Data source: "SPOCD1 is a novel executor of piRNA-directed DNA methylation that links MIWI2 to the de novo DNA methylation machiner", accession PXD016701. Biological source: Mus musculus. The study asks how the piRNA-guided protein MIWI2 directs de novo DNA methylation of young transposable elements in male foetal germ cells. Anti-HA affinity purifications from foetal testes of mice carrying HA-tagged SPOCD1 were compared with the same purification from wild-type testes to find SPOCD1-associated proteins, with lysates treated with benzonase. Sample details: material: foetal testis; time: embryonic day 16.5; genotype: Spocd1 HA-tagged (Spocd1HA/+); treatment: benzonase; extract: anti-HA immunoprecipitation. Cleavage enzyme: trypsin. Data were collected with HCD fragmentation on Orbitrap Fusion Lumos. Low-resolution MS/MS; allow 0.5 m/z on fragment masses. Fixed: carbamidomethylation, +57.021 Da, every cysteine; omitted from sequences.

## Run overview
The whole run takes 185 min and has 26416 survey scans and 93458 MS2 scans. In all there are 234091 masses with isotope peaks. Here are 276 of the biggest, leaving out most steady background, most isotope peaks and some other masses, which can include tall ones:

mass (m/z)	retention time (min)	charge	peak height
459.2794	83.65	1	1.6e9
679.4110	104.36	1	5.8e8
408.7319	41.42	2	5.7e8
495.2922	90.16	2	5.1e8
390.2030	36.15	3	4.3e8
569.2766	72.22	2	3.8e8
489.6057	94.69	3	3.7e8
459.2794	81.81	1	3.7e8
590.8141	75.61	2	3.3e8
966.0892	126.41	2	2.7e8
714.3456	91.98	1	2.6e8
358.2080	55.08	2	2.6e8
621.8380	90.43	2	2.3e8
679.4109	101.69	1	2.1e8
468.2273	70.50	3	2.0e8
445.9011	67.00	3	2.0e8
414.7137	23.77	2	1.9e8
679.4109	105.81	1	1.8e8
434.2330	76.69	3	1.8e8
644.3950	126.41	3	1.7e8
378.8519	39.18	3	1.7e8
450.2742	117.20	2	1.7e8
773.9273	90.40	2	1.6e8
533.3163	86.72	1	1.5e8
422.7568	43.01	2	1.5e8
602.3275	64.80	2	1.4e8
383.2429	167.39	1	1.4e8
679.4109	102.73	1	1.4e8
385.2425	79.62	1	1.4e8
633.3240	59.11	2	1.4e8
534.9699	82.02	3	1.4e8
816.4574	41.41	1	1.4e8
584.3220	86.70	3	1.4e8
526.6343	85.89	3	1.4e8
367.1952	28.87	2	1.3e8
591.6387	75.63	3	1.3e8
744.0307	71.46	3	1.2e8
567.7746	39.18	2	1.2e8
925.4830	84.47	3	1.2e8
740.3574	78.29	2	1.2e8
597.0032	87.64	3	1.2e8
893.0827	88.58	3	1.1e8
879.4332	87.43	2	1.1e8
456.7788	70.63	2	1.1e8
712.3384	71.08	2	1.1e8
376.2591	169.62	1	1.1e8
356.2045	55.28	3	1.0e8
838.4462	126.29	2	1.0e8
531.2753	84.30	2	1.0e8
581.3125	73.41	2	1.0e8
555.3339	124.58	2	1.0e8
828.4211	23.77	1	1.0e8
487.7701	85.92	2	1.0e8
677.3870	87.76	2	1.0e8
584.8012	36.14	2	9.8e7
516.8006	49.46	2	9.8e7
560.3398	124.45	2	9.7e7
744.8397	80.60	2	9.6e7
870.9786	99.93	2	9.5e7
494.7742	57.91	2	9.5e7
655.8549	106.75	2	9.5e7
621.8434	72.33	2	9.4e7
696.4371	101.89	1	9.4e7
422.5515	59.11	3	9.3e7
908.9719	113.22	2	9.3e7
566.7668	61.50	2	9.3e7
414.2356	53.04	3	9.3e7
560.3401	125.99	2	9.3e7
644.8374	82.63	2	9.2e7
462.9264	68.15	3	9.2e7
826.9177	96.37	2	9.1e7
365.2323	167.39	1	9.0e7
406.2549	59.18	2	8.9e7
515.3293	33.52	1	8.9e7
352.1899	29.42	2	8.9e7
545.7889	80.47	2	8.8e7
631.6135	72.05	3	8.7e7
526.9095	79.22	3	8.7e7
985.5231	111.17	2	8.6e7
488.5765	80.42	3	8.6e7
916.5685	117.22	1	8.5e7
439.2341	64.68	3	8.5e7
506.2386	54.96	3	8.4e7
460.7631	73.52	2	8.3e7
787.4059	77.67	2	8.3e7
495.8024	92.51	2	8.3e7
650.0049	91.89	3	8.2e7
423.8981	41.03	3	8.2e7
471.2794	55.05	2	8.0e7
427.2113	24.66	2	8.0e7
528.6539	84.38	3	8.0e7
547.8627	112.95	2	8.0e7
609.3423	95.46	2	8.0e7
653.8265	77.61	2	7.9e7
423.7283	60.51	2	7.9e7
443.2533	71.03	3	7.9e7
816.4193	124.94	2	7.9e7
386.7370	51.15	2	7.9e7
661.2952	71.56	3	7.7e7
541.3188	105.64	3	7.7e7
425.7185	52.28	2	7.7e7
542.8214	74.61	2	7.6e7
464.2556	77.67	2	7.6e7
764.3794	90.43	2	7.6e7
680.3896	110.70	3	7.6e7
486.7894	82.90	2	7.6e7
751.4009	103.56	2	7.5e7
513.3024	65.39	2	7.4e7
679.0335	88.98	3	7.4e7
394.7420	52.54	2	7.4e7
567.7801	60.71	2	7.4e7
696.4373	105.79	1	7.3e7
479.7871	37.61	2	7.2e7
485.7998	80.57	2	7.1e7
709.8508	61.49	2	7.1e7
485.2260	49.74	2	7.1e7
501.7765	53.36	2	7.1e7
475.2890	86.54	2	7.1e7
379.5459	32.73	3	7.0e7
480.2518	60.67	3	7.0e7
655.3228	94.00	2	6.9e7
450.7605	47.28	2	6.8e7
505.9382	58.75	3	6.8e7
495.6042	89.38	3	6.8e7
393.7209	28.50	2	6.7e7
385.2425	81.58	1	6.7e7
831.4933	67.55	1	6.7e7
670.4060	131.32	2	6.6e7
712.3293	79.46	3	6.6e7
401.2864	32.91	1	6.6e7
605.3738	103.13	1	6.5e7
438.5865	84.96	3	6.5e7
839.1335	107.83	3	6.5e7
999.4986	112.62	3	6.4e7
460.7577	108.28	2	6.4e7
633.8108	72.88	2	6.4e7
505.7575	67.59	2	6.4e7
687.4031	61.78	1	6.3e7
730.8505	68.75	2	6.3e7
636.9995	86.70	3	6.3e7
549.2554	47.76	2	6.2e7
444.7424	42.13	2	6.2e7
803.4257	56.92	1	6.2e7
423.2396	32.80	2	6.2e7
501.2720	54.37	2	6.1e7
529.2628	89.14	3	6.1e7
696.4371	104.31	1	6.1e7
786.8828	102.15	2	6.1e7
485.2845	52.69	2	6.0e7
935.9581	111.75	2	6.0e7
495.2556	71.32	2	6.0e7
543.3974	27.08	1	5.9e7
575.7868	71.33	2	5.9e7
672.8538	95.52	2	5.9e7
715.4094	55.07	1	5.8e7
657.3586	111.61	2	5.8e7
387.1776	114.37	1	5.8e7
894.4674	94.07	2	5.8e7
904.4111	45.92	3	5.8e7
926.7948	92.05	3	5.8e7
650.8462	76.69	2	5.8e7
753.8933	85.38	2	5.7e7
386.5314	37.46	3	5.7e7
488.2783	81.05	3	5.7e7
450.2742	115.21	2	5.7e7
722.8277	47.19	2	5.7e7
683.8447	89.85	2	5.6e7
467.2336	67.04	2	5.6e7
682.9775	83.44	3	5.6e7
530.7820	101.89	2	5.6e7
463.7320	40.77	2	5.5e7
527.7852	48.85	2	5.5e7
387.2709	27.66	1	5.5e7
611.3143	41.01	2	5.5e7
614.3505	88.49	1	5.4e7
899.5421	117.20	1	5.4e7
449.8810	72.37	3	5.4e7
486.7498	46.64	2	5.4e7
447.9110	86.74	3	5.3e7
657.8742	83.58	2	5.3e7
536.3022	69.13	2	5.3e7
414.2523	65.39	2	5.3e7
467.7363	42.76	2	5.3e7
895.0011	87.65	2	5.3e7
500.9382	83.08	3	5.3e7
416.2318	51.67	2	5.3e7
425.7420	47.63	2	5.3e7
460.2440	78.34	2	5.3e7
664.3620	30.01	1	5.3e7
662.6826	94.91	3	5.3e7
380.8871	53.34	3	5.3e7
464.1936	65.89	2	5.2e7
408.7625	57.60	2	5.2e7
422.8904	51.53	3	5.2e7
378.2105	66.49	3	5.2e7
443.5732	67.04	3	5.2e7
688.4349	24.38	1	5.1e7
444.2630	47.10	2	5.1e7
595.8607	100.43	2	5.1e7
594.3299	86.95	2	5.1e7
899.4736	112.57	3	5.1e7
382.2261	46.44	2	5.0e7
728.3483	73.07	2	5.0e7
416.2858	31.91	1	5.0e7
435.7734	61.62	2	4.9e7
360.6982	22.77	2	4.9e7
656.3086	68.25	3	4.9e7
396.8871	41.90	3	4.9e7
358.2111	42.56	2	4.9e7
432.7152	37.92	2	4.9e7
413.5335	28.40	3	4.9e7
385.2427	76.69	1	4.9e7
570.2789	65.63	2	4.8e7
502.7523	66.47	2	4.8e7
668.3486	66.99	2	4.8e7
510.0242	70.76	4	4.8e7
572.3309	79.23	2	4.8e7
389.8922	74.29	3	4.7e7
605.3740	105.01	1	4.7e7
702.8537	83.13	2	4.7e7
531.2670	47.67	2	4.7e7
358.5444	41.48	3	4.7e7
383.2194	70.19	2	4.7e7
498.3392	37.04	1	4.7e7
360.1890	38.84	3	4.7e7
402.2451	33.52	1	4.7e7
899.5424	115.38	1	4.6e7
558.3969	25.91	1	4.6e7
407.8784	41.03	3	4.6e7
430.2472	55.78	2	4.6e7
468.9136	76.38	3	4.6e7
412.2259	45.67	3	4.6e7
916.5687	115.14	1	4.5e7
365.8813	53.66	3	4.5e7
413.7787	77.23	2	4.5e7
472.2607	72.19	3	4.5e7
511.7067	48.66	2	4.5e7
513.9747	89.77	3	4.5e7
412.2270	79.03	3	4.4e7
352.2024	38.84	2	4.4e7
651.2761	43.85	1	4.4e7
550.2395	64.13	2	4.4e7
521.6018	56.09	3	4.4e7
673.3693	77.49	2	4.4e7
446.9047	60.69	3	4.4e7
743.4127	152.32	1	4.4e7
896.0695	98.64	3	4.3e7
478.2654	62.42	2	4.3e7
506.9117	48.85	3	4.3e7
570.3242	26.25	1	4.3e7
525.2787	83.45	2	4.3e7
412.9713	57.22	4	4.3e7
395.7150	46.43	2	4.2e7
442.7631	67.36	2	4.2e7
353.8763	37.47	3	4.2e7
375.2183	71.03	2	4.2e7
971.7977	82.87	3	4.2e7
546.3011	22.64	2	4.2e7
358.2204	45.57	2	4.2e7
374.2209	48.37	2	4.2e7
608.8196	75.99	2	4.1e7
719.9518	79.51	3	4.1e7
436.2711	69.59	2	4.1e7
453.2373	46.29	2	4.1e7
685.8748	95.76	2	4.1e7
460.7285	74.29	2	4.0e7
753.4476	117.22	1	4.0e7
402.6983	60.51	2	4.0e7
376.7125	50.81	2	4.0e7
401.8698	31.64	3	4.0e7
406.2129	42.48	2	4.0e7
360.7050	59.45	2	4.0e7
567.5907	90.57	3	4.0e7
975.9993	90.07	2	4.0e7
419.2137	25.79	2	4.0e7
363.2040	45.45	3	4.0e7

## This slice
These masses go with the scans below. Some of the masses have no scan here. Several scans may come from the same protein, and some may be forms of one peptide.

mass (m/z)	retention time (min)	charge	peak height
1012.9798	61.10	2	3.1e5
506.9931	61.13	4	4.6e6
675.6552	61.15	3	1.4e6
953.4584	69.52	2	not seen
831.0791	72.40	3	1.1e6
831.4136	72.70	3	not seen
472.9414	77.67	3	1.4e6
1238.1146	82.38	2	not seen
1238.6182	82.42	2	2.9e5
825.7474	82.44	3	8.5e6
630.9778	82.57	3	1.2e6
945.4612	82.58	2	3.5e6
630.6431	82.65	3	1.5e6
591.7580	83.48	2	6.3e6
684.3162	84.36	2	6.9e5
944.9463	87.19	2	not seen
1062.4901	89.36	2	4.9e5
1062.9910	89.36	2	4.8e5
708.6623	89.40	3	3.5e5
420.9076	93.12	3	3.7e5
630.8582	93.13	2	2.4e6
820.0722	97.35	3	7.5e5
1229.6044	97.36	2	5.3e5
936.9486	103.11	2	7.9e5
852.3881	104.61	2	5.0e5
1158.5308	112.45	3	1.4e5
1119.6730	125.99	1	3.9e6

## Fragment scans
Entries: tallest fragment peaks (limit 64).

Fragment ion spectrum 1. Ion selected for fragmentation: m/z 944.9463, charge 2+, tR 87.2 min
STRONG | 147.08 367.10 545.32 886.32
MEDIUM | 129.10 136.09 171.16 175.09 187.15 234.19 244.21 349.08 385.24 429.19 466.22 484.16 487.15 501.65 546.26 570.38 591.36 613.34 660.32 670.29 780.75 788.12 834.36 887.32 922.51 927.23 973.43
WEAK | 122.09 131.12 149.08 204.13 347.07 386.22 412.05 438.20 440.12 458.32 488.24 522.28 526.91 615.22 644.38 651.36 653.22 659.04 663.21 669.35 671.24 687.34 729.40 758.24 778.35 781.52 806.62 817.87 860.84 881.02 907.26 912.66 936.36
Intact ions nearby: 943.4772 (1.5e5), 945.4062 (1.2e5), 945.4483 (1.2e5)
Fragment assignments: 147.08 y(1)+ | 234.19 y(2)+ | 347.07 y(3)+ | 545.32 y(5)+ | 660.32 y(6)+ | 886.32 y(8)+ | 973.43 y(9)+ | 385.24 b(4)+ | 484.16 b(5)+ | 613.34 b(6)+ | 670.29 b(7)+ | 129.10 y(1)-H2O+ | 367.10 b(4)-H2O+ | 466.22 b(5)-H2O+ | 653.22 b(7)-NH3+ | 386.22 b(4)+ isotope | 546.26 y(5)+ isotope | 671.24 b(7)+ isotope | 887.32 y(8)+ isotope
Shortlist:
#1 (-17.03)-QATTVEGM(+15.99)VSPEDPTLSK - 99%
Protein: SPOC domain-containing protein 1 (Spocd1, B1ASB6)

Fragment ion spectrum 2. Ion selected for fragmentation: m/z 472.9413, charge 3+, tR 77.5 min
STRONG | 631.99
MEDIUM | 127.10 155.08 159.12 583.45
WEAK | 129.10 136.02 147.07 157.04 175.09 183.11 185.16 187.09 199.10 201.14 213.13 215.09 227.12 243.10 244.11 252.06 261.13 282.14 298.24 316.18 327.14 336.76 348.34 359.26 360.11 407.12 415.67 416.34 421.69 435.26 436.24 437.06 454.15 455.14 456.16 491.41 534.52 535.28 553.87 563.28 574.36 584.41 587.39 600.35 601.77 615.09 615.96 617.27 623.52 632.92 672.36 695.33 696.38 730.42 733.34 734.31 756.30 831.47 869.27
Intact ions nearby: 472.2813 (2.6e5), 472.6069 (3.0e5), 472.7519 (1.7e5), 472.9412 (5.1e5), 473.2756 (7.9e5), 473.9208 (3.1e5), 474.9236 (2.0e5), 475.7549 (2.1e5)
Fragment assignments: 175.09 y(1)+ | 672.36 y(5)+ | 491.41 y(8)++ | 583.45 y(10)++ | 631.99 y(11)++ | 155.08 b(2)+ | 252.06 b(3)+ | 127.10 a(2)+ | 421.69 b(9)++ or y(11)+++
Shortlist:
#1 GPPPSPVLPPFRR - 99%
Protein: SPOC domain-containing protein 1 (Spocd1, B1ASB6)

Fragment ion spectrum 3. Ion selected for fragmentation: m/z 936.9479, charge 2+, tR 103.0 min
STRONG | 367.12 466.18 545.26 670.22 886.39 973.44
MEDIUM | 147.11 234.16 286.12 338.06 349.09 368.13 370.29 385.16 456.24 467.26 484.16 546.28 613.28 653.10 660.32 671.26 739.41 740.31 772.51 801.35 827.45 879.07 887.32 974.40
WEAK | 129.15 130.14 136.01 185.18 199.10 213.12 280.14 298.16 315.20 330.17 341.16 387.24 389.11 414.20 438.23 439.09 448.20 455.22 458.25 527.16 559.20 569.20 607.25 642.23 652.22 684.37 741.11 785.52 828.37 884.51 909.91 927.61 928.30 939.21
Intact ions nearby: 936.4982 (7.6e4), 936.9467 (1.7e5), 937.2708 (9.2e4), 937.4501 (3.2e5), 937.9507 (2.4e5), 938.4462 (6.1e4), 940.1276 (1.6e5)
Relative to scan 1, this peptide measures about 16.00 Da lighter. Recurring here: scan 1's b(6)+, b(7)+, y(1)+, y(2)+, y(5)+, y(6)+, y(8)+ and y(9)+.
Fragment assignments: 147.11 y(1)+ | 234.16 y(2)+ | 448.20 y(4)+ | 545.26 y(5)+ | 660.32 y(6)+ | 886.39 y(8)+ | 973.44 y(9)+ | 385.16 b(4)+ | 484.16 b(5)+ | 613.28 b(6)+ | 670.22 b(7)+ | 801.35 b(8)+ | 330.17 y(3)-NH3+ | 367.12 b(4)-H2O+ | 466.18 b(5)-H2O+ | 652.22 b(7)-H2O+ | 456.24 a(5)+ | 642.23 a(7)+ | 546.28 y(5)+ isotope | 671.26 b(7)+ isotope | 887.32 y(8)+ isotope | 974.40 y(9)+ isotope
Shortlist:
#1 (-17.03)-QATTVEGMVSPEDPTLSK - 99%
Protein: SPOC domain-containing protein 1 (Spocd1, B1ASB6)

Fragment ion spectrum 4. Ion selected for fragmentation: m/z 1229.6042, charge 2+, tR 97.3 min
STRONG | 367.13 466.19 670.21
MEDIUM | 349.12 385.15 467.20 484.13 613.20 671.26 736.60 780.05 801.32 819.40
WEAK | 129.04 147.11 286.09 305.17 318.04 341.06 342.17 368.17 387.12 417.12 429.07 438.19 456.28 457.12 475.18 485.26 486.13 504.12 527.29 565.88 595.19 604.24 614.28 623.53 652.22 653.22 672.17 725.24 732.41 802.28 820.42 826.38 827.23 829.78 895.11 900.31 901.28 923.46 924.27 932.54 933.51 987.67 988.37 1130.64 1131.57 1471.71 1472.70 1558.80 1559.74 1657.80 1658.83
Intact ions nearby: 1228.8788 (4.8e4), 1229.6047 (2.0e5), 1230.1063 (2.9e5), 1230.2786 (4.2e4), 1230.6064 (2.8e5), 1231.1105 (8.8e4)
Against scan 3, this peptide measures about 585.31 Da heavier. Shared peaks include that scan's b(4)+, b(5)+, b(6)+, b(7)+, b(8)+ and y(1)+. Shifted by that mass: scan 3's y(2)+ to 819.40 (y(8)+ here), y(5)+ to 1130.64 (y(11)+ here), y(8)+ to 1471.71 (y(14)+ here), y(9)+ to 1558.80 (y(15)+ here).
Fragment assignments: 147.11 y(1)+ | 305.17 y(3)+ | 475.18 y(5)+ | 604.24 y(6)+ | 732.41 y(7)+ | 819.40 y(8)+ | 932.54 y(9)+ | 1130.64 y(11)+ | 623.53 y(12)++ | 1471.71 y(14)+ | 736.60 y(14)++ | 1558.80 y(15)+ | 780.05 y(15)++ | 1657.80 y(16)+ | 895.11 y(17)++ | 923.46 y(18)++ | 385.15 b(4)+ | 484.13 b(5)+ | 613.20 b(6)+ | 670.21 b(7)+ | 801.32 b(8)+ | 900.31 b(9)+ | 129.04 y(1)-H2O+ | 367.13 b(4)-H2O+ | 466.19 b(5)-H2O+ | 595.19 b(6)-H2O+ | 652.22 b(7)-H2O+ | 456.28 a(5)+ | 485.26 b(5)+ isotope | 614.28 b(6)+ isotope | 671.26 b(7)+ isotope | 802.28 b(8)+ isotope | 820.42 y(8)+ isotope | 933.51 y(9)+ isotope | 1131.57 y(11)+ isotope | 1472.70 y(14)+ isotope | 1559.74 y(15)+ isotope | 1658.83 y(16)+ isotope
Shortlist:
#1 (-17.03)-QATTVEGMVSPEDPTLSKEGLSAK - 99%
Protein: SPOC domain-containing protein 1 (Spocd1, B1ASB6)

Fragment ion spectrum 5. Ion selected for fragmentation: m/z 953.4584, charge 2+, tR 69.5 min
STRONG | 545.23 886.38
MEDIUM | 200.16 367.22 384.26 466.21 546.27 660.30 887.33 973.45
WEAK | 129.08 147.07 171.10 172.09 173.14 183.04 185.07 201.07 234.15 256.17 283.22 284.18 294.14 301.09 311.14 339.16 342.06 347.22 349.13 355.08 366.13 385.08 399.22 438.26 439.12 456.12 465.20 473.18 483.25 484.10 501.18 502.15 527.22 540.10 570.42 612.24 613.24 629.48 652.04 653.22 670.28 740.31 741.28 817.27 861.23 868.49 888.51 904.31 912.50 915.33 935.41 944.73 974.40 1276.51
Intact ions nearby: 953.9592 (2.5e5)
Compared with scan 1, the neutral mass is about 17.02 Da heavier. Recurring here: that scan's y(1)+, y(2)+, y(3)+, y(5)+, y(6)+, y(8)+ and y(9)+. Shifted by that mass: scan 1's b(5)+ to 501.18.
Fragment assignments: 147.07 y(1)+ | 234.15 y(2)+ | 347.22 y(3)+ | 545.23 y(5)+ | 660.30 y(6)+ | 886.38 y(8)+ | 973.45 y(9)+ | 1276.51 y(12)+ | 200.16 b(2)+ | 301.09 b(3)+ | 501.18 b(5)+ | 129.08 y(1)-H2O+ | 527.22 y(5)-H2O+ | 183.04 b(2)-NH3+ | 283.22 b(3)-H2O+ | 284.18 b(3)-NH3+ | 384.26 b(4)-H2O+ | 483.25 b(5)-H2O+ | 612.24 b(6)-H2O+ | 613.24 b(6)-NH3+ | 670.28 b(7)-NH3+ | 817.27 b(8)-NH3+ | 915.33 b(9)-H2O+ | 172.09 a(2)+ | 473.18 a(5)+ | 944.73 prec-H2O++ | 546.27 y(5)+ isotope | 887.33 y(8)+ isotope | 974.40 y(9)+ isotope
Shortlist:
#1 QATTVEGM(+15.99)VSPEDPTLSK - 99%
Protein: SPOC domain-containing protein 1 (Spocd1, B1ASB6)

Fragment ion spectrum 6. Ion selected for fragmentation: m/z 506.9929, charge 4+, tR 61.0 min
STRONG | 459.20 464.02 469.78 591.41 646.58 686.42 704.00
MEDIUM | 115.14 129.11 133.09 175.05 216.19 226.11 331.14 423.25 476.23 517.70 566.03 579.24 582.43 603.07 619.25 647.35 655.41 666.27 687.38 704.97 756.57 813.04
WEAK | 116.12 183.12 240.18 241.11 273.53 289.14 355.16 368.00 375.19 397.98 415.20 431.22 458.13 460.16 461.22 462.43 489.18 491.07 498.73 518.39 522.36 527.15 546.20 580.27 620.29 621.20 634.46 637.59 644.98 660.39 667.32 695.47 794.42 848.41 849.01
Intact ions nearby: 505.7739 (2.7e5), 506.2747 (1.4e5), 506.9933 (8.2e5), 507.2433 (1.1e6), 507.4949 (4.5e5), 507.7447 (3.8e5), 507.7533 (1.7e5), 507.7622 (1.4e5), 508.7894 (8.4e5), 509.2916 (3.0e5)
Fragment assignments: 175.05 y(1)+ | 375.19 y(3)+ | 522.36 y(4)+ | 579.24 y(5)+ | 666.27 y(6)+ | 794.42 y(7)+ | 462.43 y(8)++ | 591.41 y(10)++ | 655.41 y(11)++ | 704.00 y(12)++ | 469.78 y(12)+++ | 289.14 b(2)+ | 459.20 b(4)+ | 619.25 b(5)+ | 460.16 b(4)+ isotope | 620.29 b(5)+ isotope | 667.32 y(6)+ isotope
Shortlist:
#1 KCGICPQEEEKSGFSLR - 99%
Protein: SPOC domain-containing protein 1 (Spocd1, B1ASB6)

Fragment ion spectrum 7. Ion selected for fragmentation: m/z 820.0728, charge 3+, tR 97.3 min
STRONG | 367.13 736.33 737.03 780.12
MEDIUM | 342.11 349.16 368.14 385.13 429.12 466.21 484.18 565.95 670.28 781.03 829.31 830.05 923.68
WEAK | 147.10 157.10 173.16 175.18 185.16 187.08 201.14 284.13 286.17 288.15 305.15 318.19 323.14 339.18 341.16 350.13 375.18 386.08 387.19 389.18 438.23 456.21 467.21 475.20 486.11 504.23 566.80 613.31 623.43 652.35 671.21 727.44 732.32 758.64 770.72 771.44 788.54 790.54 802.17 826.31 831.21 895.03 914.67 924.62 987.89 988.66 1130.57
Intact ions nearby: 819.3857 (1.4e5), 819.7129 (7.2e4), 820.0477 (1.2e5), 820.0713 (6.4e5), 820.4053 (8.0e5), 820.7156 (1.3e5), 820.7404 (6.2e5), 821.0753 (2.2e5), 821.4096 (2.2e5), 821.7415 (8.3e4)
The same neutral mass as scan 4, at another charge and at about the same time. Shared peaks include scan 4's y(5)+, y(7)+, y(11)+, y(12)++, y(14)++, y(15)++, y(17)++ and y(18)++.
Fragment assignments: 147.10 y(1)+ | 305.15 y(3)+ | 475.20 y(5)+ | 732.32 y(7)+ | 1130.57 y(11)+ | 565.95 y(11)++ | 623.43 y(12)++ | 736.33 y(14)++ | 780.12 y(15)++ | 829.31 y(16)++ | 895.03 y(17)++ | 923.68 y(18)++ | 987.89 y(19)++ | 284.13 b(3)+ | 385.13 b(4)+ | 484.18 b(5)+ | 613.31 b(6)+ | 670.28 b(7)+ | 201.14 y(2)-NH3+ | 288.15 y(3)-NH3+ | 727.44 y(14)-H2O++ | 466.21 b(5)-H2O+ | 652.35 b(7)-H2O+ | 456.21 a(5)+ | 367.13 b(4)-H2O+ or y(7)++ | 386.08 b(4)+ isotope | 467.21 b(5)-H2O+ isotope | 671.21 b(7)+ isotope
Shortlist:
#1 (-17.03)-QATTVEGMVSPEDPTLSKEGLSAK - 99%
Protein: SPOC domain-containing protein 1 (Spocd1, B1ASB6)

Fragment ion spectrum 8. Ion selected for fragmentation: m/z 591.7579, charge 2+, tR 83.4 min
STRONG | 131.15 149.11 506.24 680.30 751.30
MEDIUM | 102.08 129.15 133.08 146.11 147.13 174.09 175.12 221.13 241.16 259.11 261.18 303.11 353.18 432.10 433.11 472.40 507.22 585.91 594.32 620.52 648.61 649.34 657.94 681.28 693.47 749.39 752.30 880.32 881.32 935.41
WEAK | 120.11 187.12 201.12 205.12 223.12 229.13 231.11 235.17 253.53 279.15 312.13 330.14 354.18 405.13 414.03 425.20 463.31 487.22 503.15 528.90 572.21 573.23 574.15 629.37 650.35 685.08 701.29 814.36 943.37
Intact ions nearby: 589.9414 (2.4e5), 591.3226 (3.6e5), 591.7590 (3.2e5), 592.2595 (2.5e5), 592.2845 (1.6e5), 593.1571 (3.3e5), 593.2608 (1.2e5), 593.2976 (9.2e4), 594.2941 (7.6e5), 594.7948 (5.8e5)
Fragment assignments: 175.12 y(1)+ | 506.24 y(4)+ | 680.30 y(6)+ | 751.30 y(7)+ | 880.32 y(8)+ | 174.09 b(1)+ | 303.11 b(2)+ | 432.10 b(3)+ | 503.15 b(4)+ | 414.03 b(3)-H2O+ | 572.21 b(5)-H2O+ | 146.11 a(1)+ | 120.11 imm(F) | 433.11 b(3)+ isotope | 507.22 y(4)+ isotope | 681.28 y(6)+ isotope | 752.30 y(7)+ isotope | 881.32 y(8)+ isotope
Shortlist:
#1 (+42.01)-MEEASSPSFR - 99%
Protein: SPOC domain-containing protein 1 (Spocd1, B1ASB6)

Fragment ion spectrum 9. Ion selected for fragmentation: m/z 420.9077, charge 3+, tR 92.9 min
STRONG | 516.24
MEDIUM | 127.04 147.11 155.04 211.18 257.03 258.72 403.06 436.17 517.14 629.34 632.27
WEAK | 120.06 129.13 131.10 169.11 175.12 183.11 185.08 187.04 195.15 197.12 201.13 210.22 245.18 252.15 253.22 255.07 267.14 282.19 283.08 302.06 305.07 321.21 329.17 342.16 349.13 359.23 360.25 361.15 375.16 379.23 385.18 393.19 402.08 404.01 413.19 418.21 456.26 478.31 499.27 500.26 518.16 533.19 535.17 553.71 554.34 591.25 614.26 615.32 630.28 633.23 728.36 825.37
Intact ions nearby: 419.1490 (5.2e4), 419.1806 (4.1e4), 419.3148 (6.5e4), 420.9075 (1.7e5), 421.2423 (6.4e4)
Relative to scan 2, the neutral mass is about 156.10 Da lighter. Shared peaks include that scan's b(2)+, b(3)+ and y(1)+. Shifted by that mass, divided by the ion's charge: scan 2's y(5)+ to 516.24 (y(4)+ here), y(11)++ to 553.71 (y(10)++ here).
Fragment assignments: 175.12 y(1)+ | 516.24 y(4)+ | 629.34 y(5)+ | 728.36 y(6)+ | 825.37 y(7)+ | 553.71 y(10)++ | 155.04 b(2)+ | 252.15 b(3)+ | 349.13 b(4)+ | 436.17 b(5)+ | 533.19 b(6)+ | 267.14 b(6)++ | 632.27 b(7)+ | 305.07 y(2)-NH3+ | 499.27 y(4)-NH3+ | 418.21 b(5)-H2O+ | 614.26 b(7)-H2O+ | 127.04 a(2)+ | 120.06 imm(F) | 517.14 y(4)+ isotope | 615.32 b(7)-H2O+ isotope | 630.28 y(5)+ isotope | 633.23 b(7)+ isotope
Shortlist:
#1 GPPPSPVLPPFR - 99%
Protein: SPOC domain-containing protein 1 (Spocd1, B1ASB6)

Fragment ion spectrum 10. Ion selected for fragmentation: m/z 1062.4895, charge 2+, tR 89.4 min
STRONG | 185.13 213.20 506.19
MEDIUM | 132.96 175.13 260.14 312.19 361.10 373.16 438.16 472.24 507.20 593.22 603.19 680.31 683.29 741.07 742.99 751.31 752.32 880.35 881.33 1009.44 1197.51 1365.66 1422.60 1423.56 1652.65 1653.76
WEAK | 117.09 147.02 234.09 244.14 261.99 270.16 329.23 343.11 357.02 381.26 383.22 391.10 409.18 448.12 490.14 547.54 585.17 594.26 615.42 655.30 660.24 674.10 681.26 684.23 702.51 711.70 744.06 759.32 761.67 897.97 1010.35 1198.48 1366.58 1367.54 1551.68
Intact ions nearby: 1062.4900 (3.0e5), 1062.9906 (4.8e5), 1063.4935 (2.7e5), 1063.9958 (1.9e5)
Against scan 8, this peptide measures about 941.46 Da heavier. Recurring here: scan 8's y(1)+, y(4)+, y(6)+, y(7)+ and y(8)+.
Fragment assignments: 175.13 y(1)+ | 409.18 y(3)+ | 506.19 y(4)+ | 593.22 y(5)+ | 680.31 y(6)+ | 751.31 y(7)+ | 880.35 y(8)+ | 1009.44 y(9)+ | 1197.51 y(11)+ | 1365.66 y(13)+ | 683.29 y(13)++ | 1422.60 y(14)+ | 711.70 y(14)++ | 1551.68 y(15)+ | 1652.65 y(16)+ | 213.20 b(2)+ | 312.19 b(3)+ | 472.24 b(4)+ | 759.32 b(7)+ | 391.10 y(3)-H2O+ | 897.97 y(17)-H2O++ | 185.13 a(2)+ | 507.20 y(4)+ isotope | 594.26 y(5)+ isotope | 681.26 y(6)+ isotope | 752.32 y(7)+ isotope | 881.33 y(8)+ isotope | 1010.35 y(9)+ isotope | 1198.48 y(11)+ isotope | 1366.58 y(13)+ isotope | 1423.56 y(14)+ isotope | 1653.76 y(16)+ isotope
Shortlist:
#1 VLVCTEGPAGMEEASSPSFR - 99%
Protein: SPOC domain-containing protein 1 (Spocd1, B1ASB6)

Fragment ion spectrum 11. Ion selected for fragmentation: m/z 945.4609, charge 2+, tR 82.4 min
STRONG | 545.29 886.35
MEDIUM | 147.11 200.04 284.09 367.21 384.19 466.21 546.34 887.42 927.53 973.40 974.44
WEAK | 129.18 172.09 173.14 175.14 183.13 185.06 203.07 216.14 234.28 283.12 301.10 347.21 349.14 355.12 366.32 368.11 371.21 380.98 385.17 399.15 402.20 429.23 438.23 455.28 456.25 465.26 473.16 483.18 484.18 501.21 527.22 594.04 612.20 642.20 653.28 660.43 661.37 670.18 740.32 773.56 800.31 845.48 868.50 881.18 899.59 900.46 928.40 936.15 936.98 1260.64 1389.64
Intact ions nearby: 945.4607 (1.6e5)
Compared with scan 5, this peptide measures about 15.99 Da lighter. Recurring here: that scan's b(5)+, y(1)+, y(2)+, y(3)+, y(5)+, y(6)+, y(8)+ and y(9)+. Moved by the same mass: that scan's y(12)+ to 1260.64.
Fragment assignments: 147.11 y(1)+ | 234.28 y(2)+ | 347.21 y(3)+ | 545.29 y(5)+ | 660.43 y(6)+ | 886.35 y(8)+ | 973.40 y(9)+ | 1260.64 y(12)+ | 1389.64 y(13)+ | 200.04 b(2)+ | 301.10 b(3)+ | 402.20 b(4)+ | 501.21 b(5)+ | 216.14 y(2)-H2O+ | 527.22 y(5)-H2O+ | 868.50 y(8)-H2O+ | 183.13 b(2)-NH3+ | 283.12 b(3)-H2O+ | 284.09 b(3)-NH3+ | 384.19 b(4)-H2O+ | 483.18 b(5)-H2O+ | 484.18 b(5)-NH3+ | 612.20 b(6)-H2O+ | 670.18 b(7)-NH3+ | 800.31 b(8)-H2O+ | 172.09 a(2)+ | 473.16 a(5)+ | 546.34 y(5)+ isotope | 661.37 y(6)+ isotope | 887.42 y(8)+ isotope | 974.44 y(9)+ isotope
Shortlist:
#1 QATTVEGMVSPEDPTLSK - 99%
Protein: SPOC domain-containing protein 1 (Spocd1, B1ASB6)

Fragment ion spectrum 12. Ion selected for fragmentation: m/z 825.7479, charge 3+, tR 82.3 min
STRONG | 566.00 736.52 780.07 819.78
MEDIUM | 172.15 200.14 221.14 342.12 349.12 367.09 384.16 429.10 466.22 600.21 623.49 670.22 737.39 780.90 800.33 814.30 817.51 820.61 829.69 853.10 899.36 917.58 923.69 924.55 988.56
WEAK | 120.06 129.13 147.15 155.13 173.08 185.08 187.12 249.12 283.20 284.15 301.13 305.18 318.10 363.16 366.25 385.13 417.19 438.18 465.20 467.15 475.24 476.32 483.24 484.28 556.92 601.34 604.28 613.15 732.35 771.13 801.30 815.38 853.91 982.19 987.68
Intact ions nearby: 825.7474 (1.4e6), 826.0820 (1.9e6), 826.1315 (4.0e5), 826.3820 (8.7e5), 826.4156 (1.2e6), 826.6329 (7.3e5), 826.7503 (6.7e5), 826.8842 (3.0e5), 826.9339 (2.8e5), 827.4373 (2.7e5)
Relative to scan 7, the neutral mass is about 17.03 Da heavier. Recurring here: scan 7's y(5)+, y(7)+, y(11)++, y(12)++, y(14)++, y(15)++, y(16)++ and y(18)++. Shifted by that mass: scan 7's b(3)+ to 301.13.
Fragment assignments: 147.15 y(1)+ | 305.18 y(3)+ | 475.24 y(5)+ | 604.28 y(6)+ | 732.35 y(7)+ | 367.09 y(7)++ | 566.00 y(11)++ | 623.49 y(12)++ | 736.52 y(14)++ | 780.07 y(15)++ | 829.69 y(16)++ | 923.69 y(18)++ | 200.14 b(2)+ | 301.13 b(3)+ | 917.58 b(9)+ | 283.20 b(3)-H2O+ | 172.15 a(2)+
Shortlist:
#1 QATTVEGMVSPEDPTLSKEGLSAK - 99%
Protein: SPOC domain-containing protein 1 (Spocd1, B1ASB6)

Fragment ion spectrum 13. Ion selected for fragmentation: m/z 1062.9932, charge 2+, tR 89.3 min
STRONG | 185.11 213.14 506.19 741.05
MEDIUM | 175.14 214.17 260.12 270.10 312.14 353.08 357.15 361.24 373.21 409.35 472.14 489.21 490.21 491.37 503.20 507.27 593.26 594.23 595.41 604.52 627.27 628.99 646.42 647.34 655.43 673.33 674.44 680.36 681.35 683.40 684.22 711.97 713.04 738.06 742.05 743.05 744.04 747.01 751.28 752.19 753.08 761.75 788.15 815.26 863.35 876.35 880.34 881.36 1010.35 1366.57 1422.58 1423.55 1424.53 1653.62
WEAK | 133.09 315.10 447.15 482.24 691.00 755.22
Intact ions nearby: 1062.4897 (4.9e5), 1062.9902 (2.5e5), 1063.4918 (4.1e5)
Fragment assignments: 175.14 y(1)+ | 506.19 y(4)+ | 593.26 y(5)+ | 680.36 y(6)+ | 751.28 y(7)+ | 880.34 y(8)+ | 683.40 y(13)++ | 1422.58 y(14)+ | 711.97 y(14)++ | 213.14 b(2)+ | 312.14 b(3)+ | 472.14 b(4)+ | 489.21 y(4)-NH3+ | 863.35 y(8)-NH3+ | 684.22 b(6)-H2O+ | 185.11 a(2)+ | 507.27 y(4)+ isotope | 681.35 y(6)+ isotope
Shortlist:
#1 VLVCTEGPAGMEEASSPSFR picked at isotope +1 - 99%
Protein: SPOC domain-containing protein 1 (Spocd1, B1ASB6)

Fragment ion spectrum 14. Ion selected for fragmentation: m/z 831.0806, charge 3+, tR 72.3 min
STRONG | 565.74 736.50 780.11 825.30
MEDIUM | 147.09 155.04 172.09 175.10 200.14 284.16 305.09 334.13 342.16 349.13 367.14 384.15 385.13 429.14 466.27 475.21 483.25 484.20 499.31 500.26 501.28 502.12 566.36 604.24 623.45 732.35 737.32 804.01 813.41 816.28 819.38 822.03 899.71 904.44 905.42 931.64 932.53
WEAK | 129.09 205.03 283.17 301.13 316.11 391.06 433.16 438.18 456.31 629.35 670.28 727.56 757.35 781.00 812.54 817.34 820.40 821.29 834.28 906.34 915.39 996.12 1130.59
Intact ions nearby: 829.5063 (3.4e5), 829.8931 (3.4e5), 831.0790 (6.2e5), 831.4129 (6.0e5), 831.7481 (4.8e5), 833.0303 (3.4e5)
Against scan 12, this peptide measures about 16.00 Da heavier. Shared peaks include that scan's y(3)+, y(5)+, y(6)+, y(7)+, y(11)++, y(12)++, y(14)++ and y(15)++. Shifted by that mass, divided by the ion's charge: scan 12's y(18)++ to 931.64.
Fragment assignments: 147.09 y(1)+ | 305.09 y(3)+ | 475.21 y(5)+ | 604.24 y(6)+ | 732.35 y(7)+ | 819.38 y(8)+ | 932.53 y(9)+ | 1130.59 y(11)+ | 565.74 y(11)++ | 623.45 y(12)++ | 736.50 y(14)++ | 780.11 y(15)++ | 931.64 y(18)++ | 996.12 y(19)++ | 200.14 b(2)+ | 301.13 b(3)+ | 501.28 b(5)+ | 834.28 b(8)+ | 129.09 y(1)-H2O+ | 727.56 y(14)-H2O++ | 283.17 b(3)-H2O+ | 284.16 b(3)-NH3+ | 384.15 b(4)-H2O+ | 385.13 b(4)-NH3+ | 483.25 b(5)-H2O+ | 484.20 b(5)-NH3+ | 670.28 b(7)-NH3+ | 915.39 b(9)-H2O+ | 172.09 a(2)+ | 905.42 a(9)+ | 825.30 prec-H2O+++ | 820.40 y(8)+ isotope
Shortlist:
#1 QATTVEGM(+15.99)VSPEDPTLSKEGLSAK - 99%
Protein: SPOC domain-containing protein 1 (Spocd1, B1ASB6)

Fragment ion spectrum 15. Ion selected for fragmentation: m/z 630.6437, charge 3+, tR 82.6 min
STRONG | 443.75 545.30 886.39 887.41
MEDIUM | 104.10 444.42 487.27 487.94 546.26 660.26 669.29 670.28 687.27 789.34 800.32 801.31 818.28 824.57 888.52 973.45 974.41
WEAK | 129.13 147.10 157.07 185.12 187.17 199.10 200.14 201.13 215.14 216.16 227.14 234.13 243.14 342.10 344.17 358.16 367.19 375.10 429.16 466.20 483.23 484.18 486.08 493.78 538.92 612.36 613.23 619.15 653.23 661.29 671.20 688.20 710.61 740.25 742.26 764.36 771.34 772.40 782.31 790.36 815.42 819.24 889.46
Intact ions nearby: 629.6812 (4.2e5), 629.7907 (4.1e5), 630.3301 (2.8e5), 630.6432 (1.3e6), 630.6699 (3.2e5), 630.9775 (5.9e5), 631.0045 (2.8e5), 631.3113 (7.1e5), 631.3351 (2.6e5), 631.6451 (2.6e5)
Same neutral mass as scan 11, in a different charge state and at about the same time. The peaks in common include scan 11's b(2)+, y(1)+, y(2)+, y(5)+, y(6)+, y(8)+ and y(9)+.
Fragment assignments: 147.10 y(1)+ | 234.13 y(2)+ | 545.30 y(5)+ | 660.26 y(6)+ | 789.34 y(7)+ | 886.39 y(8)+ | 443.75 y(8)++ | 973.45 y(9)+ | 487.27 y(9)++ | 200.14 b(2)+ | 687.27 b(7)+ | 818.28 b(8)+ | 771.34 y(7)-H2O+ | 483.23 b(5)-H2O+ | 484.18 b(5)-NH3+ | 613.23 b(6)-NH3+ | 669.29 b(7)-H2O+ | 800.32 b(8)-H2O+ | 104.10 imm(M) | 546.26 y(5)+ isotope | 661.29 y(6)+ isotope | 688.20 b(7)+ isotope | 790.36 y(7)+ isotope | 819.24 b(8)+ isotope | 887.41 y(8)+ isotope | 974.41 y(9)+ isotope
Shortlist:
#1 QATTVEGMVSPEDPTLSK - 99%
Protein: SPOC domain-containing protein 1 (Spocd1, B1ASB6)

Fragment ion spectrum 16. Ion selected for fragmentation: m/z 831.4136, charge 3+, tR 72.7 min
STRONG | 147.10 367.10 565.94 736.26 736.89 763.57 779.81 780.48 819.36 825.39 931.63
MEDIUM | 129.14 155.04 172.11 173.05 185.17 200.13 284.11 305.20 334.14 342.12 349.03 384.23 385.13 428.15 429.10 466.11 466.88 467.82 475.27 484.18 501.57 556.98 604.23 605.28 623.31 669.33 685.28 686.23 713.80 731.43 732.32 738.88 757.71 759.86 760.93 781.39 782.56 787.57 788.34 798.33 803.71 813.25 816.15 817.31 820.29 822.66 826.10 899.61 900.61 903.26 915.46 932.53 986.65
Fragment assignments: 147.10 y(1)+ | 305.20 y(3)+ | 475.27 y(5)+ | 604.23 y(6)+ | 732.32 y(7)+ | 819.36 y(8)+ | 932.53 y(9)+ | 565.94 y(11)++ | 623.31 y(12)++ | 736.26 y(14)++ | 779.81 y(15)++ | 903.26 y(17)++ | 931.63 y(18)++ | 200.13 b(2)+ | 129.14 y(1)-H2O+ | 384.23 b(4)-H2O+ | 484.18 b(5)-NH3+ | 669.33 b(7)-H2O+ | 817.31 b(8)-NH3+ | 172.11 a(2)+ | 915.46 b(9)-H2O+ or y(9)-NH3+ | 825.39 prec-H2O+++ | 820.29 y(8)+ isotope
Shortlist:
#1 QATTVEGM(+15.99)VSPEDPTLSKEGLSAK picked at isotope +1 - 99%
Protein: SPOC domain-containing protein 1 (Spocd1, B1ASB6)

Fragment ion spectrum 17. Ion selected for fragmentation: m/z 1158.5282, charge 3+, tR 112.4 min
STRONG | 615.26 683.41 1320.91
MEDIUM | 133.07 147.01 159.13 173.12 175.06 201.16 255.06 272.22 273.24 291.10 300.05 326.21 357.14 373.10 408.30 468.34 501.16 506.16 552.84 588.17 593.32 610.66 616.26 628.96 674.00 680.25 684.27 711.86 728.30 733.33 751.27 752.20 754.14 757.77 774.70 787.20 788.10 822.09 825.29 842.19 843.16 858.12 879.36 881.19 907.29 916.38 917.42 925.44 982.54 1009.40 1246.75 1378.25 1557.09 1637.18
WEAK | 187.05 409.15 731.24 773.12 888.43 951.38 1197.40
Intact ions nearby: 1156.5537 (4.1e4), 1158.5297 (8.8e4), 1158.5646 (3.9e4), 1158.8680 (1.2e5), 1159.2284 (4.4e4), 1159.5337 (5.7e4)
Fragment assignments: none
Shortlist: unidentified

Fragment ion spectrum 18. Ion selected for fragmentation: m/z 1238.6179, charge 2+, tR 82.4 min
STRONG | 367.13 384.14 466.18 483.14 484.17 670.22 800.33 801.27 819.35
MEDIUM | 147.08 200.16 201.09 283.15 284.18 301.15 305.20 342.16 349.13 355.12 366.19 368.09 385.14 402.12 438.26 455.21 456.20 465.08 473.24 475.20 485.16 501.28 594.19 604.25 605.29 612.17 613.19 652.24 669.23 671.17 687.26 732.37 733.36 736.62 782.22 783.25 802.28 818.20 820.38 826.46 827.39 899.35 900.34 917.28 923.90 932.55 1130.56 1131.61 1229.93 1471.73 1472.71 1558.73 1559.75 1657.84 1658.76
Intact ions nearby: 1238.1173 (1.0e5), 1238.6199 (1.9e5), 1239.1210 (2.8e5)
Fragment assignments: 147.08 y(1)+ | 305.20 y(3)+ | 475.20 y(5)+ | 604.25 y(6)+ | 732.37 y(7)+ | 819.35 y(8)+ | 932.55 y(9)+ | 1130.56 y(11)+ | 1471.73 y(14)+ | 736.62 y(14)++ | 1558.73 y(15)+ | 1657.84 y(16)+ | 923.90 y(18)++ | 301.15 b(3)+ | 402.12 b(4)+ | 501.28 b(5)+ | 687.26 b(7)+ | 818.20 b(8)+ | 917.28 b(9)+ | 283.15 b(3)-H2O+ | 284.18 b(3)-NH3+ | 384.14 b(4)-H2O+ | 483.14 b(5)-H2O+ | 484.17 b(5)-NH3+ | 612.17 b(6)-H2O+ | 613.19 b(6)-NH3+ | 669.23 b(7)-H2O+ | 670.22 b(7)-NH3+ | 800.33 b(8)-H2O+ | 899.35 b(9)-H2O+ | 473.24 a(5)+ | 200.16 b(2)+ or y(2)-H2O+ | 485.16 b(5)-NH3+ isotope | 671.17 b(7)-NH3+ isotope | 733.36 y(7)+ isotope | 820.38 y(8)+ isotope | 1131.61 y(11)+ isotope | 1472.71 y(14)+ isotope | 1559.75 y(15)+ isotope | 1658.76 y(16)+ isotope
Shortlist:
#1 QATTVEGMVSPEDPTLSKEGLSAK picked at isotope +1 - 99%
Protein: SPOC domain-containing protein 1 (Spocd1, B1ASB6)

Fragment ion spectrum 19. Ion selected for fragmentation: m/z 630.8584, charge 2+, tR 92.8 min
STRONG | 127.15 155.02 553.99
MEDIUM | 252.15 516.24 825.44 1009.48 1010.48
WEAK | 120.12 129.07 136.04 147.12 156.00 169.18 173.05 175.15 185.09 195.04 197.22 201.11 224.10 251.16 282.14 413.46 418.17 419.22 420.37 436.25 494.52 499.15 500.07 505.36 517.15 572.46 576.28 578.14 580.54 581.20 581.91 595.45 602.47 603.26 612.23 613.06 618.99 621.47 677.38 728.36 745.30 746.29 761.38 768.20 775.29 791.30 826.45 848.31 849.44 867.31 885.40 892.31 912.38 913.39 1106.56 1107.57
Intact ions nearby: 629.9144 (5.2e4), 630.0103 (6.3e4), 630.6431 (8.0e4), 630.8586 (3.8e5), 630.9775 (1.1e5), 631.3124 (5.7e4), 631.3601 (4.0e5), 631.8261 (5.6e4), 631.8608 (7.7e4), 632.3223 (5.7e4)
Same neutral mass as scan 9, at another charge and at about the same time. Shared peaks include scan 9's b(2)+, b(3)+, b(5)+, y(1)+, y(4)+, y(6)+, y(7)+ and y(10)++.
Fragment assignments: 175.15 y(1)+ | 516.24 y(4)+ | 728.36 y(6)+ | 825.44 y(7)+ | 413.46 y(7)++ | 912.38 y(8)+ | 1009.48 y(9)+ | 505.36 y(9)++ | 1106.56 y(10)+ | 553.99 y(10)++ | 602.47 y(11)++ | 155.02 b(2)+ | 252.15 b(3)+ | 436.25 b(5)+ | 745.30 b(8)+ | 499.15 y(4)-NH3+ | 612.23 y(5)-NH3+ | 418.17 b(5)-H2O+ | 127.15 a(2)+ | 224.10 a(3)+ | 120.12 imm(F) | 517.15 y(4)+ isotope | 826.45 y(7)+ isotope | 913.39 y(8)+ isotope | 1010.48 y(9)+ isotope | 1107.57 y(10)+ isotope
Shortlist:
#1 GPPPSPVLPPFR - 99%
Protein: SPOC domain-containing protein 1 (Spocd1, B1ASB6)

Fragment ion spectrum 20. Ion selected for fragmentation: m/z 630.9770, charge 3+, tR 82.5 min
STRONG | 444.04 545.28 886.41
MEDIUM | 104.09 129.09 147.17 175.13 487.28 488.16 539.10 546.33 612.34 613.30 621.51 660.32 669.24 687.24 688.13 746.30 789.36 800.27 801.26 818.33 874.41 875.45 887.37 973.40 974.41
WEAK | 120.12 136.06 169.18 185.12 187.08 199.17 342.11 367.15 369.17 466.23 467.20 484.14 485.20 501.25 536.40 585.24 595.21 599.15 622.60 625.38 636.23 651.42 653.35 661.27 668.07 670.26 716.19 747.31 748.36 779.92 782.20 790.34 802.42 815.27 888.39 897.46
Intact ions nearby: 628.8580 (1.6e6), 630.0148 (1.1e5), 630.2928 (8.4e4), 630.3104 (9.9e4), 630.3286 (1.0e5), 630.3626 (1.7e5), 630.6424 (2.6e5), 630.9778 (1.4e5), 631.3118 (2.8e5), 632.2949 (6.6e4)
Fragment assignments: 147.17 y(1)+ | 545.28 y(5)+ | 660.32 y(6)+ | 789.36 y(7)+ | 886.41 y(8)+ | 444.04 y(8)++ | 973.40 y(9)+ | 487.28 y(9)++ | 501.25 b(5)+ | 687.24 b(7)+ | 818.33 b(8)+ | 129.09 y(1)-H2O+ | 669.24 b(7)-H2O+ | 104.09 imm(M) | 546.33 y(5)+ isotope | 688.13 b(7)+ isotope | 790.34 y(7)+ isotope | 887.37 y(8)+ isotope | 974.41 y(9)+ isotope
Shortlist:
#1 QATTVEGMVSPEDPTLSK picked at isotope +1 - 99%
Protein: SPOC domain-containing protein 1 (Spocd1, B1ASB6)

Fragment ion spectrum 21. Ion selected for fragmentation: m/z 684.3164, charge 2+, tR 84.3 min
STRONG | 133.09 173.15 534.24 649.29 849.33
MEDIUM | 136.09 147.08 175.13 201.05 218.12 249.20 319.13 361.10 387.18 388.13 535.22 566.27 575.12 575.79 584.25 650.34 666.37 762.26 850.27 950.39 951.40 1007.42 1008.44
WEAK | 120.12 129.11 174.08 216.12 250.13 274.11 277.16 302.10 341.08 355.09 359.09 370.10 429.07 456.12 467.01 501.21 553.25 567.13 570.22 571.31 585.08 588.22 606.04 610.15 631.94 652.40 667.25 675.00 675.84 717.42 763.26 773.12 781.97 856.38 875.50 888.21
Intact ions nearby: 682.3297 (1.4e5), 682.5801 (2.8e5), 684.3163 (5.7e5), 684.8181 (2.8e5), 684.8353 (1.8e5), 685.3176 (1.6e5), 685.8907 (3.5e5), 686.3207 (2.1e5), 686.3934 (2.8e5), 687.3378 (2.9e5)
Fragment assignments: 175.13 y(1)+ | 387.18 y(3)+ | 534.24 y(4)+ | 649.29 y(5)+ | 762.26 y(6)+ | 849.33 y(7)+ | 950.39 y(8)+ | 1007.42 y(9)+ | 584.25 y(10)++ | 201.05 b(2)+ | 361.10 b(3)+ | 370.10 y(3)-NH3+ | 501.21 b(5)-H2O+ | 588.22 b(6)-H2O+ | 173.15 a(2)+ | 120.12 imm(F) | 535.22 y(4)+ isotope | 650.34 y(5)+ isotope | 763.26 y(6)+ isotope | 850.27 y(7)+ isotope | 951.40 y(8)+ isotope | 1008.44 y(9)+ isotope
Shortlist:
#1 SLCGTSLDFPDR - 99%
Protein: SPOC domain-containing protein 1 (Spocd1, B1ASB6)

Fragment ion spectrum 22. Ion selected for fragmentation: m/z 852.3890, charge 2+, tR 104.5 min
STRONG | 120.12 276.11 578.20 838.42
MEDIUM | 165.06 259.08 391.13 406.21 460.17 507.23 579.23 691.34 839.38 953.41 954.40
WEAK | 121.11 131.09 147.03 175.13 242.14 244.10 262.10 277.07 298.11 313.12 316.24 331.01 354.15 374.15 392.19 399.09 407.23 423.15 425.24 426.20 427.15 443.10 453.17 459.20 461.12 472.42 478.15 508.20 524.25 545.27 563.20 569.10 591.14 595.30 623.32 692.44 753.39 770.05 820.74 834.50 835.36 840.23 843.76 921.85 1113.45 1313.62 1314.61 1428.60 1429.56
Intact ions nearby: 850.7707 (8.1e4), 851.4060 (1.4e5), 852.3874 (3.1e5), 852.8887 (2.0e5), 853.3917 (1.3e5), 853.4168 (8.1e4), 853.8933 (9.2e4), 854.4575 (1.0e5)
Fragment assignments: 175.13 y(1)+ | 262.10 y(2)+ | 406.21 y(4)+ | 507.23 y(5)+ | 578.20 y(6)+ | 691.34 y(7)+ | 838.42 y(8)+ | 953.41 y(9)+ | 1113.45 y(10)+ | 1313.62 y(12)+ | 1428.60 y(13)+ | 276.11 b(2)+ | 391.13 b(3)+ | 478.15 b(4)+ | 591.14 b(5)+ | 244.10 y(2)-H2O+ | 770.05 y(14)-H2O++ | 259.08 b(2)-NH3+ | 374.15 b(3)-NH3+ | 460.17 b(4)-H2O+ | 563.20 a(5)+ | 392.19 b(3)+ isotope | 407.23 y(4)+ isotope | 508.20 y(5)+ isotope | 579.23 y(6)+ isotope | 692.44 y(7)+ isotope | 839.38 y(8)+ isotope | 954.40 y(9)+ isotope | 1314.61 y(12)+ isotope
Shortlist:
#1 FQDSLCDFLATGSSR - 99%
Protein: SPOC domain-containing protein 1 (Spocd1, B1ASB6)

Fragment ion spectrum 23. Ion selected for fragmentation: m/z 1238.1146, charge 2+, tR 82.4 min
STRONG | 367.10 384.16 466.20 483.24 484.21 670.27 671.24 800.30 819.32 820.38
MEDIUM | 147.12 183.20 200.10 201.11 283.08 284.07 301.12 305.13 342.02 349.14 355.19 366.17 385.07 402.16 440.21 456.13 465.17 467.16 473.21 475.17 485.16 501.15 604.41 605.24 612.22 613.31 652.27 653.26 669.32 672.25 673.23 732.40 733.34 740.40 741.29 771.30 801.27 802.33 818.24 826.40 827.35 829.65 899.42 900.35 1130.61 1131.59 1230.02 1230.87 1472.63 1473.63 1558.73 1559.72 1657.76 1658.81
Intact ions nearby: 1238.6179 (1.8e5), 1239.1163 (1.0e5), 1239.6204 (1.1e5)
The same neutral mass as scan 12, at another charge and at about the same time. Shared peaks include that scan's b(2)+, b(3)+, y(1)+, y(3)+, y(5)+, y(6)+, y(7)+ and y(16)++.
Fragment assignments: 147.12 y(1)+ | 305.13 y(3)+ | 475.17 y(5)+ | 604.41 y(6)+ | 732.40 y(7)+ | 819.32 y(8)+ | 1130.61 y(11)+ | 1558.73 y(15)+ | 1657.76 y(16)+ | 829.65 y(16)++ | 200.10 b(2)+ | 301.12 b(3)+ | 402.16 b(4)+ | 501.15 b(5)+ | 818.24 b(8)+ | 201.11 y(2)-NH3+ | 183.20 b(2)-NH3+ | 283.08 b(3)-H2O+ | 284.07 b(3)-NH3+ | 384.16 b(4)-H2O+ | 483.24 b(5)-H2O+ | 484.21 b(5)-NH3+ | 612.22 b(6)-H2O+ | 613.31 b(6)-NH3+ | 669.32 b(7)-H2O+ | 670.27 b(7)-NH3+ | 800.30 b(8)-H2O+ | 899.42 b(9)-H2O+ | 900.35 b(9)-NH3+ | 473.21 a(5)+ | 1230.02 prec-NH3++ | 485.16 b(5)-NH3+ isotope | 820.38 y(8)+ isotope | 1658.81 y(16)+ isotope
Shortlist:
#1 QATTVEGMVSPEDPTLSKEGLSAK - 99%
Protein: SPOC domain-containing protein 1 (Spocd1, B1ASB6)

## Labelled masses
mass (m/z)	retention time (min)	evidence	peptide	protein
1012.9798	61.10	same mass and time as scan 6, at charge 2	KCGICPQEEEKSGFSLR	Spocd1
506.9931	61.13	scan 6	KCGICPQEEEKSGFSLR	Spocd1
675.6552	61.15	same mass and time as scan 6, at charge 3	KCGICPQEEEKSGFSLR	Spocd1
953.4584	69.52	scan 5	QATTVEGM(+15.99)VSPEDPTLSK	Spocd1
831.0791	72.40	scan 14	QATTVEGM(+15.99)VSPEDPTLSKEGLSAK	Spocd1
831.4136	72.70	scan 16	QATTVEGM(+15.99)VSPEDPTLSKEGLSAK picked at isotope +1	Spocd1
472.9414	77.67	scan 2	GPPPSPVLPPFRR	Spocd1
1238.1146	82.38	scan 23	QATTVEGMVSPEDPTLSKEGLSAK	Spocd1
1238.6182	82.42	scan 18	QATTVEGMVSPEDPTLSKEGLSAK picked at isotope +1	Spocd1
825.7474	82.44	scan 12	QATTVEGMVSPEDPTLSKEGLSAK	Spocd1
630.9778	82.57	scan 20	QATTVEGMVSPEDPTLSK picked at isotope +1	Spocd1
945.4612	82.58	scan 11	QATTVEGMVSPEDPTLSK	Spocd1
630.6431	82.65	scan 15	QATTVEGMVSPEDPTLSK	Spocd1
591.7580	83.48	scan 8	(+42.01)-MEEASSPSFR	Spocd1
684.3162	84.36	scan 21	SLCGTSLDFPDR	Spocd1
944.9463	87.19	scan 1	(-17.03)-QATTVEGM(+15.99)VSPEDPTLSK	Spocd1
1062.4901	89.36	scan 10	VLVCTEGPAGMEEASSPSFR	Spocd1
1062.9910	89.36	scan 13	VLVCTEGPAGMEEASSPSFR picked at isotope +1	Spocd1
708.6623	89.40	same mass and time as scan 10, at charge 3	VLVCTEGPAGMEEASSPSFR	Spocd1
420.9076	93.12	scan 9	GPPPSPVLPPFR	Spocd1
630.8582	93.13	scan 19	GPPPSPVLPPFR	Spocd1
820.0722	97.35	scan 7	(-17.03)-QATTVEGMVSPEDPTLSKEGLSAK	Spocd1
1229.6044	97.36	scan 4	(-17.03)-QATTVEGMVSPEDPTLSKEGLSAK	Spocd1
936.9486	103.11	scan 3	(-17.03)-QATTVEGMVSPEDPTLSK	Spocd1
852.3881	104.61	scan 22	FQDSLCDFLATGSSR	Spocd1
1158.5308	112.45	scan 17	unassigned	-
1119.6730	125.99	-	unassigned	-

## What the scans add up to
- Scans 1, 2, 3, 4, 5, 6, 7, 8, 9, 10, 11, 12, 13, 14, 15, 16, 18, 19, 20, 21, 22 and 23: 9 peptides of SPOC domain-containing protein 1 (Spocd1, B1ASB6). These scans cover residues 19-102 and 106-122 of its 1015 residues.